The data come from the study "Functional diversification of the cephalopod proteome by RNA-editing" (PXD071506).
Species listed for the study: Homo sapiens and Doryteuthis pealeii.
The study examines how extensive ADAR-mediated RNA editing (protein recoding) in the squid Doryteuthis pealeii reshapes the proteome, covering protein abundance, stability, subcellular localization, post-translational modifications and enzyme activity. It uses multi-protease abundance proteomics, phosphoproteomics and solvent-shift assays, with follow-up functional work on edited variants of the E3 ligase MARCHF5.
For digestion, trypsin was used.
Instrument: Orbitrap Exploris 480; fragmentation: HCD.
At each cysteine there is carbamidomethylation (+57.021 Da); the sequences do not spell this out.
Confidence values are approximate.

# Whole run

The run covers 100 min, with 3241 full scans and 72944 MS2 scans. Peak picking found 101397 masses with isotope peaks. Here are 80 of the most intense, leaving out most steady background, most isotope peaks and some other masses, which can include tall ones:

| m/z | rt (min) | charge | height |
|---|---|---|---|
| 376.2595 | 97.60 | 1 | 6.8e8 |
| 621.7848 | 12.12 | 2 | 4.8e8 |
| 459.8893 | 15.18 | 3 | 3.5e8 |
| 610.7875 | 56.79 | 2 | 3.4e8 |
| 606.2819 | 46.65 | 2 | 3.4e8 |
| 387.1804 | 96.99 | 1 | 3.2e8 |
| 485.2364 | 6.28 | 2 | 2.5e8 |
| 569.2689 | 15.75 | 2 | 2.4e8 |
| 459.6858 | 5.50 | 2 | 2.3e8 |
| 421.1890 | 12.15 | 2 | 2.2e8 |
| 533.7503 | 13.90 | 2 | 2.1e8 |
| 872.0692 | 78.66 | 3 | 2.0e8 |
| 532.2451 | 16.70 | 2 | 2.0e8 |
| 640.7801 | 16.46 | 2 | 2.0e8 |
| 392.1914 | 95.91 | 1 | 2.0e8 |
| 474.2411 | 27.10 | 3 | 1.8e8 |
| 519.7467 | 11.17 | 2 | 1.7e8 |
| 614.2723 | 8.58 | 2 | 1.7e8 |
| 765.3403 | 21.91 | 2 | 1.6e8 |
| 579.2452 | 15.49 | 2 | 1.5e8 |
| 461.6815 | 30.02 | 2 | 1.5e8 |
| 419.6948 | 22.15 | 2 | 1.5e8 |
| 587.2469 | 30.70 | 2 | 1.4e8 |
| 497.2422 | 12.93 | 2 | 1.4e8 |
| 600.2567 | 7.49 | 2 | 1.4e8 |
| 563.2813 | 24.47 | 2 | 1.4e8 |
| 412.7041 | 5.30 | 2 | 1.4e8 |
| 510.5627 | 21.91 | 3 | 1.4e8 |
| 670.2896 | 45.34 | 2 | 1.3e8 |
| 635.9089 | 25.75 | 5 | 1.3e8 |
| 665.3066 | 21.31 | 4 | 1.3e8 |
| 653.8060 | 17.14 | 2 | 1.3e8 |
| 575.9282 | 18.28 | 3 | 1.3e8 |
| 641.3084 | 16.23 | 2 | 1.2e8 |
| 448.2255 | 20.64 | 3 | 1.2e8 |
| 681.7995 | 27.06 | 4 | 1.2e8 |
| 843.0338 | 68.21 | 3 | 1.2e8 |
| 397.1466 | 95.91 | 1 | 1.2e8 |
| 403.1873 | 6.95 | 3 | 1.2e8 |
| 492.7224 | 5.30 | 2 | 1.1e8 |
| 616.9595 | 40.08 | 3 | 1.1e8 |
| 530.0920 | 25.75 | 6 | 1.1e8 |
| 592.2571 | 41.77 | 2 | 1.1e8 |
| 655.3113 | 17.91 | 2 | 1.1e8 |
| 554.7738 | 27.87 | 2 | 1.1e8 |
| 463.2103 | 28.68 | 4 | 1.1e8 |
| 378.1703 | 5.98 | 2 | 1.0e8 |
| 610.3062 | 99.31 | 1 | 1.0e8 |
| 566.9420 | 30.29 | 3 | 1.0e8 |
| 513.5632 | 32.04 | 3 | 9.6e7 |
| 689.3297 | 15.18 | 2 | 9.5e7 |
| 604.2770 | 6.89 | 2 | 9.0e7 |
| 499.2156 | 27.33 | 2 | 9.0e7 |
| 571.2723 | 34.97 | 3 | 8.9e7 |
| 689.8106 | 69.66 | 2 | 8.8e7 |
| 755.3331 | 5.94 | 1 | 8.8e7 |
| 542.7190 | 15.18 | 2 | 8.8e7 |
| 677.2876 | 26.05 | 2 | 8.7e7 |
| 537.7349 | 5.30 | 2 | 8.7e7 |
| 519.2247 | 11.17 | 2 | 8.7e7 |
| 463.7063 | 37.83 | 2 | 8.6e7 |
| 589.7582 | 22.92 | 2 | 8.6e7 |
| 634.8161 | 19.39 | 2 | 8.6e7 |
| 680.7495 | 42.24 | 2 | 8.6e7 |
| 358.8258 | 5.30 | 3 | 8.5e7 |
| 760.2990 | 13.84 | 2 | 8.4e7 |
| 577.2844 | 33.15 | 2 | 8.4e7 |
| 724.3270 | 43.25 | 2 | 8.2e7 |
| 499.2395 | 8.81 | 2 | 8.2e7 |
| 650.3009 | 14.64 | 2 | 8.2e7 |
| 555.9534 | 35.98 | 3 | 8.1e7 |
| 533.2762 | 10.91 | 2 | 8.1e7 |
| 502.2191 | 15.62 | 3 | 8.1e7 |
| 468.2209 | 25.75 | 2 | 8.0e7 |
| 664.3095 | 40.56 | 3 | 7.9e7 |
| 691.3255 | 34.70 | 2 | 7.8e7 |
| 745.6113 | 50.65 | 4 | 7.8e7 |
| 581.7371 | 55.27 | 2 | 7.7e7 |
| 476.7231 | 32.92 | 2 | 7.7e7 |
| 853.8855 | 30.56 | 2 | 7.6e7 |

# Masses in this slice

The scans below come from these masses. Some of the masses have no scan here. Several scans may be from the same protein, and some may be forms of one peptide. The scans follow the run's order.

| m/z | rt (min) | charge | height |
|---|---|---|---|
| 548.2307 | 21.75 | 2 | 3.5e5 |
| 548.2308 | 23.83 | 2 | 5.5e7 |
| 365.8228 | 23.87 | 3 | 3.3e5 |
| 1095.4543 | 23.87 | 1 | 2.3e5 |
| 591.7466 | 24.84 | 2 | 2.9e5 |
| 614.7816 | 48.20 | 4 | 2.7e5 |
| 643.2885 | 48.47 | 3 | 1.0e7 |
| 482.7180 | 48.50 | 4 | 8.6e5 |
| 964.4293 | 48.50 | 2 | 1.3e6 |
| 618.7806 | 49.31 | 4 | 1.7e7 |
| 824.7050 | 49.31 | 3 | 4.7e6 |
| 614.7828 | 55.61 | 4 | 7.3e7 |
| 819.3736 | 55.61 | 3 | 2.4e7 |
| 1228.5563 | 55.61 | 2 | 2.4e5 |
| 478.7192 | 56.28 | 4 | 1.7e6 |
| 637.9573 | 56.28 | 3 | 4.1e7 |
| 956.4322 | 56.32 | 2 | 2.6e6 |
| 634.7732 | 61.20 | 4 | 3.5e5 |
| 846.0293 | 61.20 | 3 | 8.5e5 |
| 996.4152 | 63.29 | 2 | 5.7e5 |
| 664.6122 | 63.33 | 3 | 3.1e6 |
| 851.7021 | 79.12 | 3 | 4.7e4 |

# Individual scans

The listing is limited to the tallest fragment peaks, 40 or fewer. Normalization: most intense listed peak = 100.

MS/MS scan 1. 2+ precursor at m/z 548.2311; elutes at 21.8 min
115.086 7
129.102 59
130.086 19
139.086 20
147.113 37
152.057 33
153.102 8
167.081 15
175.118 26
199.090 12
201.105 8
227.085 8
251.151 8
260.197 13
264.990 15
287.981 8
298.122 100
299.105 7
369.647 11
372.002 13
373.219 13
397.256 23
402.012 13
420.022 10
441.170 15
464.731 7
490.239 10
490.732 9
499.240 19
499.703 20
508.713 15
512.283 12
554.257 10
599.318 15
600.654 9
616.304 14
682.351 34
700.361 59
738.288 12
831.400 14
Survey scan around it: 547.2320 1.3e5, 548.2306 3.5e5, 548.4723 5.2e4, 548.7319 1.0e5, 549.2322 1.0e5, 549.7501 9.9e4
Interpretation: S[+79.9663]PMTSDHIK
Match probability: 0.99
Lower-ranked matches: n/a
Fragment assignments: 129.102 -> y(1)-H2O, 130.086 -> y(1)-NH3, 147.113 -> y(1), 167.081 -> b(2)-H3PO4, 251.151 -> int. HI, 260.197 -> y(2), 298.122 -> b(3)-H3PO4, 369.647 -> b(7)-H3PO4++, 397.256 -> y(3), 441.170 -> int. TSDH, 464.731 -> y(8)++, 499.240 -> precursor-H3PO4++, 512.283 -> y(4), 599.318 -> y(5), 682.351 -> y(6)-H2O, 700.361 -> y(6), 738.288 -> b(7)-H3PO4, 831.400 -> y(7)

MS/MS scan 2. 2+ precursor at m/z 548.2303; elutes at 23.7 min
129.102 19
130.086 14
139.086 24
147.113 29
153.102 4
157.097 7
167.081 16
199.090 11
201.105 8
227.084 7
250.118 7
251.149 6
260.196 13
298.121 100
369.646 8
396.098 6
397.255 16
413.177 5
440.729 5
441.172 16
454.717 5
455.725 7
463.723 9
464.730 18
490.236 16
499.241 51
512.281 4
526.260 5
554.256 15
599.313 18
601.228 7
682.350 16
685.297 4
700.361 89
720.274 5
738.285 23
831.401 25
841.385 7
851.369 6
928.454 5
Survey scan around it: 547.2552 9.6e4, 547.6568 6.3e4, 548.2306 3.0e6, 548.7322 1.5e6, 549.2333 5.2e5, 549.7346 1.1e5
The same precursor as scan 1, but 2 min later. Recurring here: scan 1's y(1), y(2), y(3), y(4), y(5), y(6), y(7) and y(8)++.
Interpretation: S[+79.9663]PMTSDHIK
Match probability: 0.99
Lower-ranked matches: n/a
Fragment assignments: 129.102 -> y(1)-H2O, 130.086 -> y(1)-NH3, 147.113 -> y(1), 167.081 -> b(2)-H3PO4, 251.149 -> int. HI, 260.196 -> y(2), 298.121 -> b(3)-H3PO4, 369.646 -> b(7)-H3PO4++, 396.098 -> b(3), 397.255 -> y(3), 441.172 -> int. TSDH, 455.725 -> y(8)-H2O++, 464.730 -> y(8)++, 499.241 -> precursor-H3PO4++, 512.281 -> y(4), 599.313 -> y(5), 601.228 -> b(6)-H3PO4, 682.350 -> y(6)-H2O, 700.361 -> y(6), 738.285 -> b(7)-H3PO4, 831.401 -> y(7), 851.369 -> b(8)-H3PO4, 928.454 -> y(8)

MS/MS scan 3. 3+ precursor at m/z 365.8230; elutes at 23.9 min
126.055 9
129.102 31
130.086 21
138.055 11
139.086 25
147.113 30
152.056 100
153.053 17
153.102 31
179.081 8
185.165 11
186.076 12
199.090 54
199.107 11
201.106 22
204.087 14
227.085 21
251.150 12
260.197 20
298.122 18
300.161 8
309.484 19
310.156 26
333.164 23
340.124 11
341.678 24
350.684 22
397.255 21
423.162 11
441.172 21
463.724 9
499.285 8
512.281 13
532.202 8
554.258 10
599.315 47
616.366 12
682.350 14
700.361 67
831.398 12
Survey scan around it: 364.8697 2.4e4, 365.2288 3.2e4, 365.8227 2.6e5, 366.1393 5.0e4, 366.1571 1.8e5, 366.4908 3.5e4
Same neutral mass as scan 1, at another charge, but 2 min later. Shared peaks include that scan's y(1), y(2), y(3), y(4), y(5), y(6) and y(7).
Interpretation: S[+79.9663]PMTSDHIK
Match probability: 0.99
Lower-ranked matches: n/a
Fragment assignments: 129.102 -> y(1)-H2O, 130.086 -> y(1)-NH3, 147.113 -> y(1), 260.197 -> y(2), 298.122 -> b(3)-H3PO4, 300.161 -> y(5)++, 310.156 -> y(8)+++, 333.164 -> precursor-H3PO4+++, 340.124 -> int. SDH, 341.678 -> y(6)-H2O++, 350.684 -> y(6)++, 397.255 -> y(3), 441.172 -> int. TSDH, 512.281 -> y(4), 599.315 -> y(5), 682.350 -> y(6)-H2O, 700.361 -> y(6), 831.398 -> y(7)

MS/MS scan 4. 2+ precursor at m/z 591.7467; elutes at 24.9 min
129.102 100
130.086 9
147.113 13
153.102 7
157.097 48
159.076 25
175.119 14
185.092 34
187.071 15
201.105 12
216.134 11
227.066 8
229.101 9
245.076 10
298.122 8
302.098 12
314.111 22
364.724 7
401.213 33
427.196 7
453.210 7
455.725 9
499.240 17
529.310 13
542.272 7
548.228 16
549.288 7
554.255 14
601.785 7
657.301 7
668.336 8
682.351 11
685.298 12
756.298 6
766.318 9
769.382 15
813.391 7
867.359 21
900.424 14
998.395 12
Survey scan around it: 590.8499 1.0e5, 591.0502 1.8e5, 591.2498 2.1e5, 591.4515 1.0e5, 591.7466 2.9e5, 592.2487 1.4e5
Interpretation: SPMTSDHIKS[+79.9663]
Match probability: 0.99
Lower-ranked matches: n/a
Fragment assignments: 157.097 -> a(2), 185.092 -> b(2), 216.134 -> y(2)-H3PO4, 298.122 -> b(3)-H2O, 314.111 -> y(2), 427.196 -> y(3), 453.210 -> int. SDHI, 499.240 -> b(9)++, 548.228 -> y(9)++, 668.336 -> y(6)-H3PO4, 756.298 -> b(7), 766.318 -> y(6), 769.382 -> y(7)-H3PO4, 867.359 -> y(7), 900.424 -> y(8)-H3PO4, 998.395 -> y(8)

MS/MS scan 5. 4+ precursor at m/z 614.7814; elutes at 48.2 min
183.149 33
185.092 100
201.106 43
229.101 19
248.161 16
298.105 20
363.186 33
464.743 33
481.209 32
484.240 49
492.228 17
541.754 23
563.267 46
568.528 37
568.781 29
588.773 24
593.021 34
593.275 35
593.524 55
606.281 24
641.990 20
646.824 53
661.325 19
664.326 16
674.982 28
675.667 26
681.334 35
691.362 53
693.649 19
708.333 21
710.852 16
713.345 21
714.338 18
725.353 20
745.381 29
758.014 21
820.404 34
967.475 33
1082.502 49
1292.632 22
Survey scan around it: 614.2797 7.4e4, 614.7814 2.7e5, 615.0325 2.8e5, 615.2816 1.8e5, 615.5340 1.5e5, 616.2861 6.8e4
Interpretation: SPMTSDHIKS[+79.9663]PIDFEKAESEK
Match probability: 0.98
Lower-ranked matches: n/a
Fragment assignments: 185.092 -> b(2), 201.106 -> int. PM-CO, 229.101 -> int. PM, 363.186 -> y(3), 484.240 -> y(8)++, 492.228 -> y(4), 541.754 -> y(9)++, 563.267 -> y(5), 593.021 -> y(20)++++, 593.275 -> y(20)++++ M+1, 593.524 -> y(20)++++ M+2, 646.824 -> y(11)++, 681.334 -> y(12)-H3PO4++, 691.362 -> y(6), 714.338 -> y(18)+++, 745.381 -> y(13)-H3PO4++, 758.014 -> y(19)+++, 820.404 -> y(7), 967.475 -> y(8), 1082.502 -> y(9), 1292.632 -> y(11)

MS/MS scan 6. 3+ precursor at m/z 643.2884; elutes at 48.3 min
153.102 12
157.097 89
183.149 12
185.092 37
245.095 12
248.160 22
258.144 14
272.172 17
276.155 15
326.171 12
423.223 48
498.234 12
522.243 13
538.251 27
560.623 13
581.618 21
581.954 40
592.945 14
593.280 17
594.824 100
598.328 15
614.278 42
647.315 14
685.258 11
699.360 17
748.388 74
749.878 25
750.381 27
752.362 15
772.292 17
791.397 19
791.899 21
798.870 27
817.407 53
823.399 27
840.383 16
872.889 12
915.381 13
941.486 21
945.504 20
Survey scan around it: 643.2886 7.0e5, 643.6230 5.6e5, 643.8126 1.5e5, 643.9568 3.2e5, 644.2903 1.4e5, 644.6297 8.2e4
Interpretation: SPM[+15.9949]TSDHIKS[+79.9663]PIDFEK
Match probability: 0.99
Lower-ranked matches: n/a
Fragment assignments: 157.097 -> a(2), 185.092 -> b(2), 245.095 -> int. PM[+15.9949], 258.144 -> y(2)-H2O, 276.155 -> y(2), 326.171 -> y(5)++, 423.223 -> y(3), 498.234 -> b(9)-H2O++, 522.243 -> y(8)++, 538.251 -> y(4), 598.328 -> y(10)-H3PO4++, 614.278 -> y(15)+++, 647.315 -> y(10)++, 685.258 -> int. PM[+15.9949]TSDH, 699.360 -> y(12)-H3PO4++, 748.388 -> y(6), 749.878 -> y(13)-H3PO4++, 750.381 -> y(13)-H3PO4++ M+1, 772.292 -> b(7), 798.870 -> y(13)++, 817.407 -> y(7)-H3PO4, 823.399 -> y(14)-H3PO4++, 915.381 -> y(7), 945.504 -> y(8)-H3PO4

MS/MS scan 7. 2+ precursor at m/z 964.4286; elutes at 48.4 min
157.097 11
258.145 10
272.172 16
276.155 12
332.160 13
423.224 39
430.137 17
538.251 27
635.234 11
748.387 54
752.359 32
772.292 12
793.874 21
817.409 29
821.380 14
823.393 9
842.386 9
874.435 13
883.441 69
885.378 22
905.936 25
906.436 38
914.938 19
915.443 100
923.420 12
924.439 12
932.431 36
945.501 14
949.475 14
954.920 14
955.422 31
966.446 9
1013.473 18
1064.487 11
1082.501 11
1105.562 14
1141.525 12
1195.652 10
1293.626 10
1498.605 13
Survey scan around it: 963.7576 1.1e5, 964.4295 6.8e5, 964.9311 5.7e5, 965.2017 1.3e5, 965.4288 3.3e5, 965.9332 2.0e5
The same neutral mass as scan 6, in a different charge state and at about the same time. The peaks in common include that scan's b(7), y(2), y(3), y(4) and y(6).
Interpretation: SPM[+15.9949]TSDHIKS[+79.9663]PIDFEK
Match probability: 0.99
Lower-ranked matches: n/a
Fragment assignments: 157.097 -> a(2), 258.145 -> y(2)-H2O, 276.155 -> y(2), 423.224 -> y(3), 538.251 -> y(4), 635.234 -> b(6), 748.387 -> y(6), 772.292 -> b(7), 817.409 -> y(7)-H3PO4, 821.380 -> b(8)-CH4SO, 823.393 -> y(14)-H3PO4++, 842.386 -> b(15)-H3PO4++, 885.378 -> b(8), 915.443 -> precursor-H3PO4++, 932.431 -> precursor-CH4SO++, 945.501 -> y(8)-H3PO4, 949.475 -> b(9)-CH4SO, 955.422 -> precursor-H2O++, 1013.473 -> b(9), 1082.501 -> b(10)-H3PO4, 1195.652 -> y(10)-H3PO4, 1293.626 -> y(10)

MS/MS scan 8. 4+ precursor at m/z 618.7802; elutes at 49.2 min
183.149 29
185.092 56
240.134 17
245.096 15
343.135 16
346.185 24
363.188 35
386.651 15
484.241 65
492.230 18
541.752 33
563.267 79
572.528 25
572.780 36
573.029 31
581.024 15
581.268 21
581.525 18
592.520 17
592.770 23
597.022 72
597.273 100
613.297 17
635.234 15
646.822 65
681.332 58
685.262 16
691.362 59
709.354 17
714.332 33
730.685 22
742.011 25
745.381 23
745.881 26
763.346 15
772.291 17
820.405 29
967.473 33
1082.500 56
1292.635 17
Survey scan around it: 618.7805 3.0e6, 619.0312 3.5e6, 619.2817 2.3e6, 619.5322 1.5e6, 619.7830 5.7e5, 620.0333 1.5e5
Relative to scan 5, the neutral mass is about 16.00 Da heavier. Shared peaks include that scan's y(7), y(8), y(8)++, y(9), y(9)++, y(11), y(11)++ and y(18)+++. Shifted by that mass, divided by the ion's charge: that scan's y(19)+++ to 763.346, y(20)++++ to 597.022.
Interpretation: SPM[+15.9949]TSDHIKS[+79.9663]PIDFEKAESEK
Match probability: 0.98
Lower-ranked matches: n/a
Fragment assignments: 185.092 -> b(2), 245.096 -> int. PM[+15.9949], 346.185 -> y(6)++, 363.188 -> y(3), 386.651 -> b(7)++, 484.241 -> y(8)++, 492.230 -> y(4), 541.752 -> y(9)++, 563.267 -> y(5), 597.022 -> y(20)++++, 597.273 -> y(20)++++ M+1, 613.297 -> y(15)+++, 635.234 -> b(6), 646.822 -> y(11)++, 681.332 -> y(12)-H3PO4++, 685.262 -> int. PM[+15.9949]TSDH, 691.362 -> y(6), 714.332 -> y(18)+++, 745.381 -> y(13)-H3PO4++, 745.881 -> y(13)-H3PO4++ M+1, 763.346 -> y(19)+++, 772.291 -> b(7), 820.405 -> y(7), 967.473 -> y(8), 1082.500 -> y(9), 1292.635 -> y(11)

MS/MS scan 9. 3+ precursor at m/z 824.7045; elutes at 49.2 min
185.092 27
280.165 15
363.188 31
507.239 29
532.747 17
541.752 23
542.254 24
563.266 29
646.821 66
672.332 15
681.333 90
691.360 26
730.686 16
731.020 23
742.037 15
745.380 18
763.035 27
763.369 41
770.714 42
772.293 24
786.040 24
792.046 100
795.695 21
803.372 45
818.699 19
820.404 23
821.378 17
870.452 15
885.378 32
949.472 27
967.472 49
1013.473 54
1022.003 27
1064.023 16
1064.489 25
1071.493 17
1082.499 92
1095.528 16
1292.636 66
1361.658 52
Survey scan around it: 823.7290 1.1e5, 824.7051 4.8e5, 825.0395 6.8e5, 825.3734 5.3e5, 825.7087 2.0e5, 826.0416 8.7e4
Same neutral mass as scan 8, at another charge and at about the same time. Shared peaks include that scan's y(5), y(6), y(7), y(8), y(9), y(9)++, y(11) and y(11)++.
Interpretation: SPM[+15.9949]TSDHIKS[+79.9663]PIDFEKAESEK
Match probability: 0.99
Lower-ranked matches: n/a
Fragment assignments: 185.092 -> b(2), 363.188 -> y(3), 507.239 -> b(9)++, 532.747 -> y(9)-H2O++, 541.752 -> y(9)++, 542.254 -> y(9)++ M+1, 563.266 -> y(5), 646.821 -> y(11)++, 681.333 -> y(12)-H3PO4++, 691.360 -> y(6), 745.380 -> y(13)-H3PO4++, 772.293 -> b(7), 792.046 -> precursor-H3PO4+++, 795.695 -> y(20)+++, 803.372 -> y(7)-NH3, 818.699 -> precursor-H2O+++, 820.404 -> y(7), 821.378 -> b(8)-CH4SO, 870.452 -> y(15)-H3PO4++, 885.378 -> b(8), 949.472 -> b(9)-CH4SO, 967.472 -> y(8), 1013.473 -> b(9), 1022.003 -> y(18)-H3PO4++, 1064.489 -> y(9)-H2O, 1082.499 -> y(9), 1095.528 -> y(19)-H3PO4++, 1292.636 -> y(11), 1361.658 -> y(12)-H3PO4

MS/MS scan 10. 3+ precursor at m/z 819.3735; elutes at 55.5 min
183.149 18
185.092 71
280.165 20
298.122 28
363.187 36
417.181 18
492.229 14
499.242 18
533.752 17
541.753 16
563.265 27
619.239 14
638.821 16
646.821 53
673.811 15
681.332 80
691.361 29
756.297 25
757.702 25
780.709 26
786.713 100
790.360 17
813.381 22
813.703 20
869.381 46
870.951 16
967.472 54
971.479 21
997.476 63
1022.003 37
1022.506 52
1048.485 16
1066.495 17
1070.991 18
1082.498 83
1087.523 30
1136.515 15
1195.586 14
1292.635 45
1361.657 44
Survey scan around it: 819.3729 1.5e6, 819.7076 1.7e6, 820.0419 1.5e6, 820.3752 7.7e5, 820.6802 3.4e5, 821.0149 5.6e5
The same neutral mass as scan 5, at another charge, but 7 min later. Recurring here: that scan's y(4), y(5), y(6), y(8), y(9), y(9)++, y(11) and y(11)++.
Interpretation: SPMTSDHIKS[+79.9663]PIDFEKAESEK
Match probability: 0.99
Lower-ranked matches: n/a
Fragment assignments: 185.092 -> b(2), 298.122 -> b(3)-H2O, 363.187 -> y(3), 417.181 -> b(4), 492.229 -> y(4), 499.242 -> b(9)++, 533.752 -> b(10)-H3PO4++, 541.753 -> y(9)++, 563.265 -> y(5), 619.239 -> b(6), 638.821 -> b(12)-H3PO4++, 646.821 -> y(11)++, 681.332 -> y(12)-H3PO4++, 691.361 -> y(6), 756.297 -> b(7), 786.713 -> precursor-H3PO4+++, 790.360 -> y(20)+++, 813.703 -> precursor-NH3+++, 869.381 -> b(8), 967.472 -> y(8), 971.479 -> y(17)-H3PO4++, 997.476 -> b(9), 1022.003 -> y(18)-H3PO4++, 1022.506 -> y(18)-H3PO4++ M+1, 1066.495 -> b(10)-H3PO4, 1070.991 -> y(18)++, 1082.498 -> y(9), 1087.523 -> y(19)-H3PO4++, 1136.515 -> y(19)++, 1195.586 -> y(10), 1292.635 -> y(11), 1361.657 -> y(12)-H3PO4

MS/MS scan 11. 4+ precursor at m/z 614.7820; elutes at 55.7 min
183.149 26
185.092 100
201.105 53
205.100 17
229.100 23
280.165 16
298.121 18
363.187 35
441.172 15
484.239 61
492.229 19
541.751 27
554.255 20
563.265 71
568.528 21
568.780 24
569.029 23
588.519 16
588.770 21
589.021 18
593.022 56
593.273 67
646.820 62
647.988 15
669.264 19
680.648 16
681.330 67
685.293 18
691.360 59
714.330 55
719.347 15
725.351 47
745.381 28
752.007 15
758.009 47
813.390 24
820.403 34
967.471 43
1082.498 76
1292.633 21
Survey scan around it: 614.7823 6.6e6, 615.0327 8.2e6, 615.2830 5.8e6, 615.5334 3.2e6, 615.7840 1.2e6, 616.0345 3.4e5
The same neutral mass as scan 10, in a different charge state and at about the same time. The peaks in common include that scan's y(4), y(5), y(6), y(8), y(9), y(9)++, y(11) and y(11)++.
Interpretation: SPMTSDHIKS[+79.9663]PIDFEKAESEK
Match probability: 0.98
Lower-ranked matches: n/a
Fragment assignments: 185.092 -> b(2), 201.105 -> int. PM-CO, 229.100 -> int. PM, 298.121 -> b(3)-H2O, 363.187 -> y(3), 441.172 -> int. TSDH, 484.239 -> y(8)++, 492.229 -> y(4), 541.751 -> y(9)++, 563.265 -> y(5), 593.022 -> y(20)++++, 593.273 -> y(20)++++ M+1, 646.820 -> y(11)++, 669.264 -> int. PMTSDH, 680.648 -> y(17)+++, 681.330 -> y(12)-H3PO4++, 691.360 -> y(6), 714.330 -> y(18)+++, 745.381 -> y(13)-H3PO4++, 758.009 -> y(19)+++, 820.403 -> y(7), 967.471 -> y(8), 1082.498 -> y(9), 1292.633 -> y(11)

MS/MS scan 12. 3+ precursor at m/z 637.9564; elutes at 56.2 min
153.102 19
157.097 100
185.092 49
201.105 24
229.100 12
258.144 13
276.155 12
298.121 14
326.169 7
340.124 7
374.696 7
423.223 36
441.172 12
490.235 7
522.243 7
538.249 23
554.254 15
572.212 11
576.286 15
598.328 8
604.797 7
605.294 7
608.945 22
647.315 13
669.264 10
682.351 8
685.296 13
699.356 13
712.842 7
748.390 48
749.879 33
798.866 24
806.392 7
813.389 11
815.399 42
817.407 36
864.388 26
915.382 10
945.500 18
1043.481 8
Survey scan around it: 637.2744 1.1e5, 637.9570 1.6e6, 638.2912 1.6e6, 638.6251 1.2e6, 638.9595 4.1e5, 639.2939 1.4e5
Compared with scan 7, this peptide measures about 16.00 Da lighter. Recurring here: scan 7's y(2), y(3), y(4) and y(6).
Interpretation: SPMTSDHIKS[+79.9663]PIDFEK
Match probability: 0.99
Lower-ranked matches: n/a
Fragment assignments: 157.097 -> a(2), 185.092 -> b(2), 201.105 -> int. PM-CO, 229.100 -> int. PM, 258.144 -> y(2)-H2O, 276.155 -> y(2), 298.121 -> b(3)-H2O, 326.169 -> y(5)++, 340.124 -> int. SDH, 374.696 -> y(6)++, 423.223 -> y(3), 441.172 -> int. TSDH, 490.235 -> b(9)-H2O++, 522.243 -> y(8)++, 538.249 -> y(4), 598.328 -> y(10)-H3PO4++, 605.294 -> precursor-H3PO4+++, 608.945 -> y(15)+++, 647.315 -> y(10)++, 669.264 -> int. PMTSDH, 699.356 -> y(12)-H3PO4++, 748.390 -> y(6), 749.879 -> y(13)-H3PO4++, 798.866 -> y(13)++, 815.399 -> y(14)-H3PO4++, 817.407 -> y(7)-H3PO4, 864.388 -> y(14)++, 915.382 -> y(7), 945.500 -> y(8)-H3PO4, 1043.481 -> y(8)

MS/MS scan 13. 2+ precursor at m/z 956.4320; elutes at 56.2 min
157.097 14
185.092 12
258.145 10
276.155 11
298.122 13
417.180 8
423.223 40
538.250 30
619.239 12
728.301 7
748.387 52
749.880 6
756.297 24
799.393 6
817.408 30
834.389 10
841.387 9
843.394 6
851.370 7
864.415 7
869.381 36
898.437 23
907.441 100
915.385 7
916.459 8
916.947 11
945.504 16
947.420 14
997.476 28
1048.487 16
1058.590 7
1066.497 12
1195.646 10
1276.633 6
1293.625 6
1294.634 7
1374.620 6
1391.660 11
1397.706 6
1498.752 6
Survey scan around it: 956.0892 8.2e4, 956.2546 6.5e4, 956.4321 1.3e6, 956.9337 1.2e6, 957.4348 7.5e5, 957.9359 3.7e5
The same neutral mass as scan 12, in a different charge state and at about the same time. The peaks in common include that scan's b(2), y(2), y(3), y(4), y(6) and y(7).
Interpretation: SPMTSDHIKS[+79.9663]PIDFEK
Match probability: 0.99
Lower-ranked matches: n/a
Fragment assignments: 157.097 -> a(2), 185.092 -> b(2), 258.145 -> y(2)-H2O, 276.155 -> y(2), 298.122 -> b(3)-H2O, 417.180 -> b(4), 423.223 -> y(3), 538.250 -> y(4), 619.239 -> b(6), 728.301 -> a(7), 748.387 -> y(6), 749.880 -> y(13)-H3PO4++, 756.297 -> b(7), 817.408 -> y(7)-H3PO4, 834.389 -> b(15)-H3PO4++, 841.387 -> a(8), 851.370 -> b(8)-H2O, 869.381 -> b(8), 907.441 -> precursor-H3PO4++, 915.385 -> y(7), 945.504 -> y(8)-H3PO4, 947.420 -> precursor-H2O++, 997.476 -> b(9), 1058.590 -> y(9)-H3PO4, 1066.497 -> b(10)-H3PO4, 1195.646 -> y(10)-H3PO4, 1276.633 -> b(12)-H3PO4, 1293.625 -> y(10), 1294.634 -> y(10) M+1, 1374.620 -> b(12), 1391.660 -> b(13)-H3PO4, 1397.706 -> y(12)-H3PO4, 1498.752 -> y(13)-H3PO4

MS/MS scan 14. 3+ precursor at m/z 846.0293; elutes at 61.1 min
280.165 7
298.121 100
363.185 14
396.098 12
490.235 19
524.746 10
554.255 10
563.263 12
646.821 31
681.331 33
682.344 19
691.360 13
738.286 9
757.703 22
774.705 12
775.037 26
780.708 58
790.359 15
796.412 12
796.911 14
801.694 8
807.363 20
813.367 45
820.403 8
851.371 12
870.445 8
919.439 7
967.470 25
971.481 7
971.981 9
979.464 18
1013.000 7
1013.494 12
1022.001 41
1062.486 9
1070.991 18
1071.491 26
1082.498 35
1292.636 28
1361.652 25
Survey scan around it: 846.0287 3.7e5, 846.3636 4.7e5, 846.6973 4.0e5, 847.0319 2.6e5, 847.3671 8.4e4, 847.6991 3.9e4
Relative to scan 11, the neutral mass is about 79.97 Da heavier. The peaks in common include scan 11's y(3), y(5), y(6), y(7), y(8), y(9), y(11) and y(11)++.
Interpretation: S[+79.9663]PMTSDHIKS[+79.9663]PIDFEKAESEK
Match probability: 0.99
Lower-ranked matches: n/a
Fragment assignments: 298.121 -> b(3)-H3PO4, 363.185 -> y(3), 396.098 -> b(3), 490.235 -> b(9)-H3PO4++, 563.263 -> y(5), 646.821 -> y(11)++, 681.331 -> y(12)-H3PO4++, 691.360 -> y(6), 738.286 -> b(7)-H3PO4, 790.359 -> y(20)+++, 813.367 -> precursor-H3PO4+++, 820.403 -> y(7), 851.371 -> b(8)-H3PO4, 870.445 -> y(15)-H3PO4++, 919.439 -> y(15)++, 967.470 -> y(8), 971.481 -> y(17)-H3PO4++, 971.981 -> y(17)-H3PO4++ M+1, 979.464 -> b(9)-H3PO4, 1022.001 -> y(18)-H3PO4++, 1062.486 -> y(18)-NH3++, 1070.991 -> y(18)++, 1071.491 -> y(18)++ M+1, 1082.498 -> y(9), 1292.636 -> y(11), 1361.652 -> y(12)-H3PO4

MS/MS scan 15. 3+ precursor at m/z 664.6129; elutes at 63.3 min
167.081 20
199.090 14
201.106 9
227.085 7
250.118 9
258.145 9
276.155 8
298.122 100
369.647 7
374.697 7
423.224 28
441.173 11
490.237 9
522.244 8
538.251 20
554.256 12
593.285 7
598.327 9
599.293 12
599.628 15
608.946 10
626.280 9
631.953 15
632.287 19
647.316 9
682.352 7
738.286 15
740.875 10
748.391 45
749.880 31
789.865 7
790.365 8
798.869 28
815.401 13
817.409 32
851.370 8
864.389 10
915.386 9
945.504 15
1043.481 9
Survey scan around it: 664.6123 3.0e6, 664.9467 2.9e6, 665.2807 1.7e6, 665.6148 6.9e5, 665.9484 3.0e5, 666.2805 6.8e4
Compared with scan 13, the neutral mass is about 79.97 Da heavier. The peaks in common include scan 13's y(2), y(3), y(4), y(6) and y(7).
Interpretation: S[+79.9663]PMTSDHIKS[+79.9663]PIDFEK
Match probability: 0.99
Lower-ranked matches: n/a
Fragment assignments: 167.081 -> b(2)-H3PO4, 258.145 -> y(2)-H2O, 276.155 -> y(2), 298.122 -> b(3)-H3PO4, 369.647 -> b(7)-H3PO4++, 374.697 -> y(6)++, 423.224 -> y(3), 441.173 -> int. TSDH, 490.237 -> b(9)-H3PO4++, 522.244 -> y(8)++, 538.251 -> y(4), 598.327 -> y(10)-H3PO4++, 608.946 -> y(15)+++, 631.953 -> precursor-H3PO4+++, 632.287 -> precursor-H3PO4+++ M+1, 647.316 -> y(10)++, 738.286 -> b(7)-H3PO4, 748.391 -> y(6), 749.880 -> y(13)-H3PO4++, 789.865 -> y(13)-H2O++, 790.365 -> y(13)-H2O++ M+1, 798.869 -> y(13)++, 815.401 -> y(14)-H3PO4++, 817.409 -> y(7)-H3PO4, 851.370 -> b(8)-H3PO4, 864.389 -> y(14)++, 915.386 -> y(7), 945.504 -> y(8)-H3PO4, 1043.481 -> y(8)

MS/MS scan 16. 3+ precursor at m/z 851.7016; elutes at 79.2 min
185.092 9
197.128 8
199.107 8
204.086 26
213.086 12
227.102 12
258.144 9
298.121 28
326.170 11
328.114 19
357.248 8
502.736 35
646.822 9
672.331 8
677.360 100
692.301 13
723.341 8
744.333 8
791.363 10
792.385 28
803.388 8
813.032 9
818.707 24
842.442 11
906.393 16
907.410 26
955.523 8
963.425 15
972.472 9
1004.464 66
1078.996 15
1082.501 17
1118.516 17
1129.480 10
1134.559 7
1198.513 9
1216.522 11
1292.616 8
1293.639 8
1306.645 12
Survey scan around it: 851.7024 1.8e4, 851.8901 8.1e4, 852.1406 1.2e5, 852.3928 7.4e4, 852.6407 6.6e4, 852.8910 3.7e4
Interpretation: S[+79.9663]PM[+15.9949]TSDHIKS[+79.9663]PIDFEKAESEK at M+1
Match probability: 0.10
Lower-ranked matches: SPM[+15.9949]TS[+79.9663]DHIKS[+79.9663]PIDFEKAESEK at M+1, 0.10; SPM[+15.9949]T[+79.9663]SDHIKS[+79.9663]PIDFEKAESEK at M+1, 0.05
The peaks do not settle the modification site.
Fragment assignments (best match): 258.144 -> y(2)-H2O, 646.822 -> y(11)++, 803.388 -> y(7)-NH3, 818.707 -> precursor-H3PO4+++, 1082.501 -> y(9), 1292.616 -> y(11)

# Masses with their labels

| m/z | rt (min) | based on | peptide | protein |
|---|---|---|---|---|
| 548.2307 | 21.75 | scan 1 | S[+79.9663]PMTSDHIK | NF220 |
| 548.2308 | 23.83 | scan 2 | S[+79.9663]PMTSDHIK | NF220 |
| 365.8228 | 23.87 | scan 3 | S[+79.9663]PMTSDHIK | NF220 |
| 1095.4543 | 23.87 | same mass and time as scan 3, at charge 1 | S[+79.9663]PMTSDHIK | NF220 |
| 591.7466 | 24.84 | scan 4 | SPMTSDHIKS[+79.9663] | NF220 |
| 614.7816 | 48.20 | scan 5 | SPMTSDHIKS[+79.9663]PIDFEKAESEK | NF220 |
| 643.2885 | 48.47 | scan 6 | SPM[+15.9949]TSDHIKS[+79.9663]PIDFEK | NF220 |
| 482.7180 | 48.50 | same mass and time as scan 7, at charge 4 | SPM[+15.9949]TSDHIKS[+79.9663]PIDFEK | NF220 |
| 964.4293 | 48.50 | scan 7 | SPM[+15.9949]TSDHIKS[+79.9663]PIDFEK | NF220 |
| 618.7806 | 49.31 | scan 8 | SPM[+15.9949]TSDHIKS[+79.9663]PIDFEKAESEK | NF220 |
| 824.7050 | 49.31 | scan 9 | SPM[+15.9949]TSDHIKS[+79.9663]PIDFEKAESEK | NF220 |
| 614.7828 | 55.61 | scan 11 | SPMTSDHIKS[+79.9663]PIDFEKAESEK | NF220 |
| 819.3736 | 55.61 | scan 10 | SPMTSDHIKS[+79.9663]PIDFEKAESEK | NF220 |
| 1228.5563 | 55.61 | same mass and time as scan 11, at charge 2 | SPMTSDHIKS[+79.9663]PIDFEKAESEK | NF220 |
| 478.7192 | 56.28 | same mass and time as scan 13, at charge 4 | SPMTSDHIKS[+79.9663]PIDFEK | NF220 |
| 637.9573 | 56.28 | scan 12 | SPMTSDHIKS[+79.9663]PIDFEK | NF220 |
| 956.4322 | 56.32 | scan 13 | SPMTSDHIKS[+79.9663]PIDFEK | NF220 |
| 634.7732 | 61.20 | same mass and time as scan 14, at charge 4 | S[+79.9663]PMTSDHIKS[+79.9663]PIDFEKAESEK | NF220 |
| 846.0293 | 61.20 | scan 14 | S[+79.9663]PMTSDHIKS[+79.9663]PIDFEKAESEK | NF220 |
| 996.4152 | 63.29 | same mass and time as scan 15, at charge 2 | S[+79.9663]PMTSDHIKS[+79.9663]PIDFEK | NF220 |
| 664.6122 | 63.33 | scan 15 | S[+79.9663]PMTSDHIKS[+79.9663]PIDFEK | NF220 |
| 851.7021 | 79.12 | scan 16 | S[+79.9663]PM[+15.9949]TSDHIKS[+79.9663]PIDFEKAESEK at M+1 (only a guess) | NF220, if the peptide is right |

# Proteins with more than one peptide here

- Scans 1, 2, 3, 4, 5, 6, 7, 8, 9, 10, 11, 12, 13, 14 and 15: 4 peptides of Neurofilament protein (NF220, Q25388, Doryteuthis pealeii). These scans cover residues 888-908 of its 1200 residues. Scan 16 may belong here too.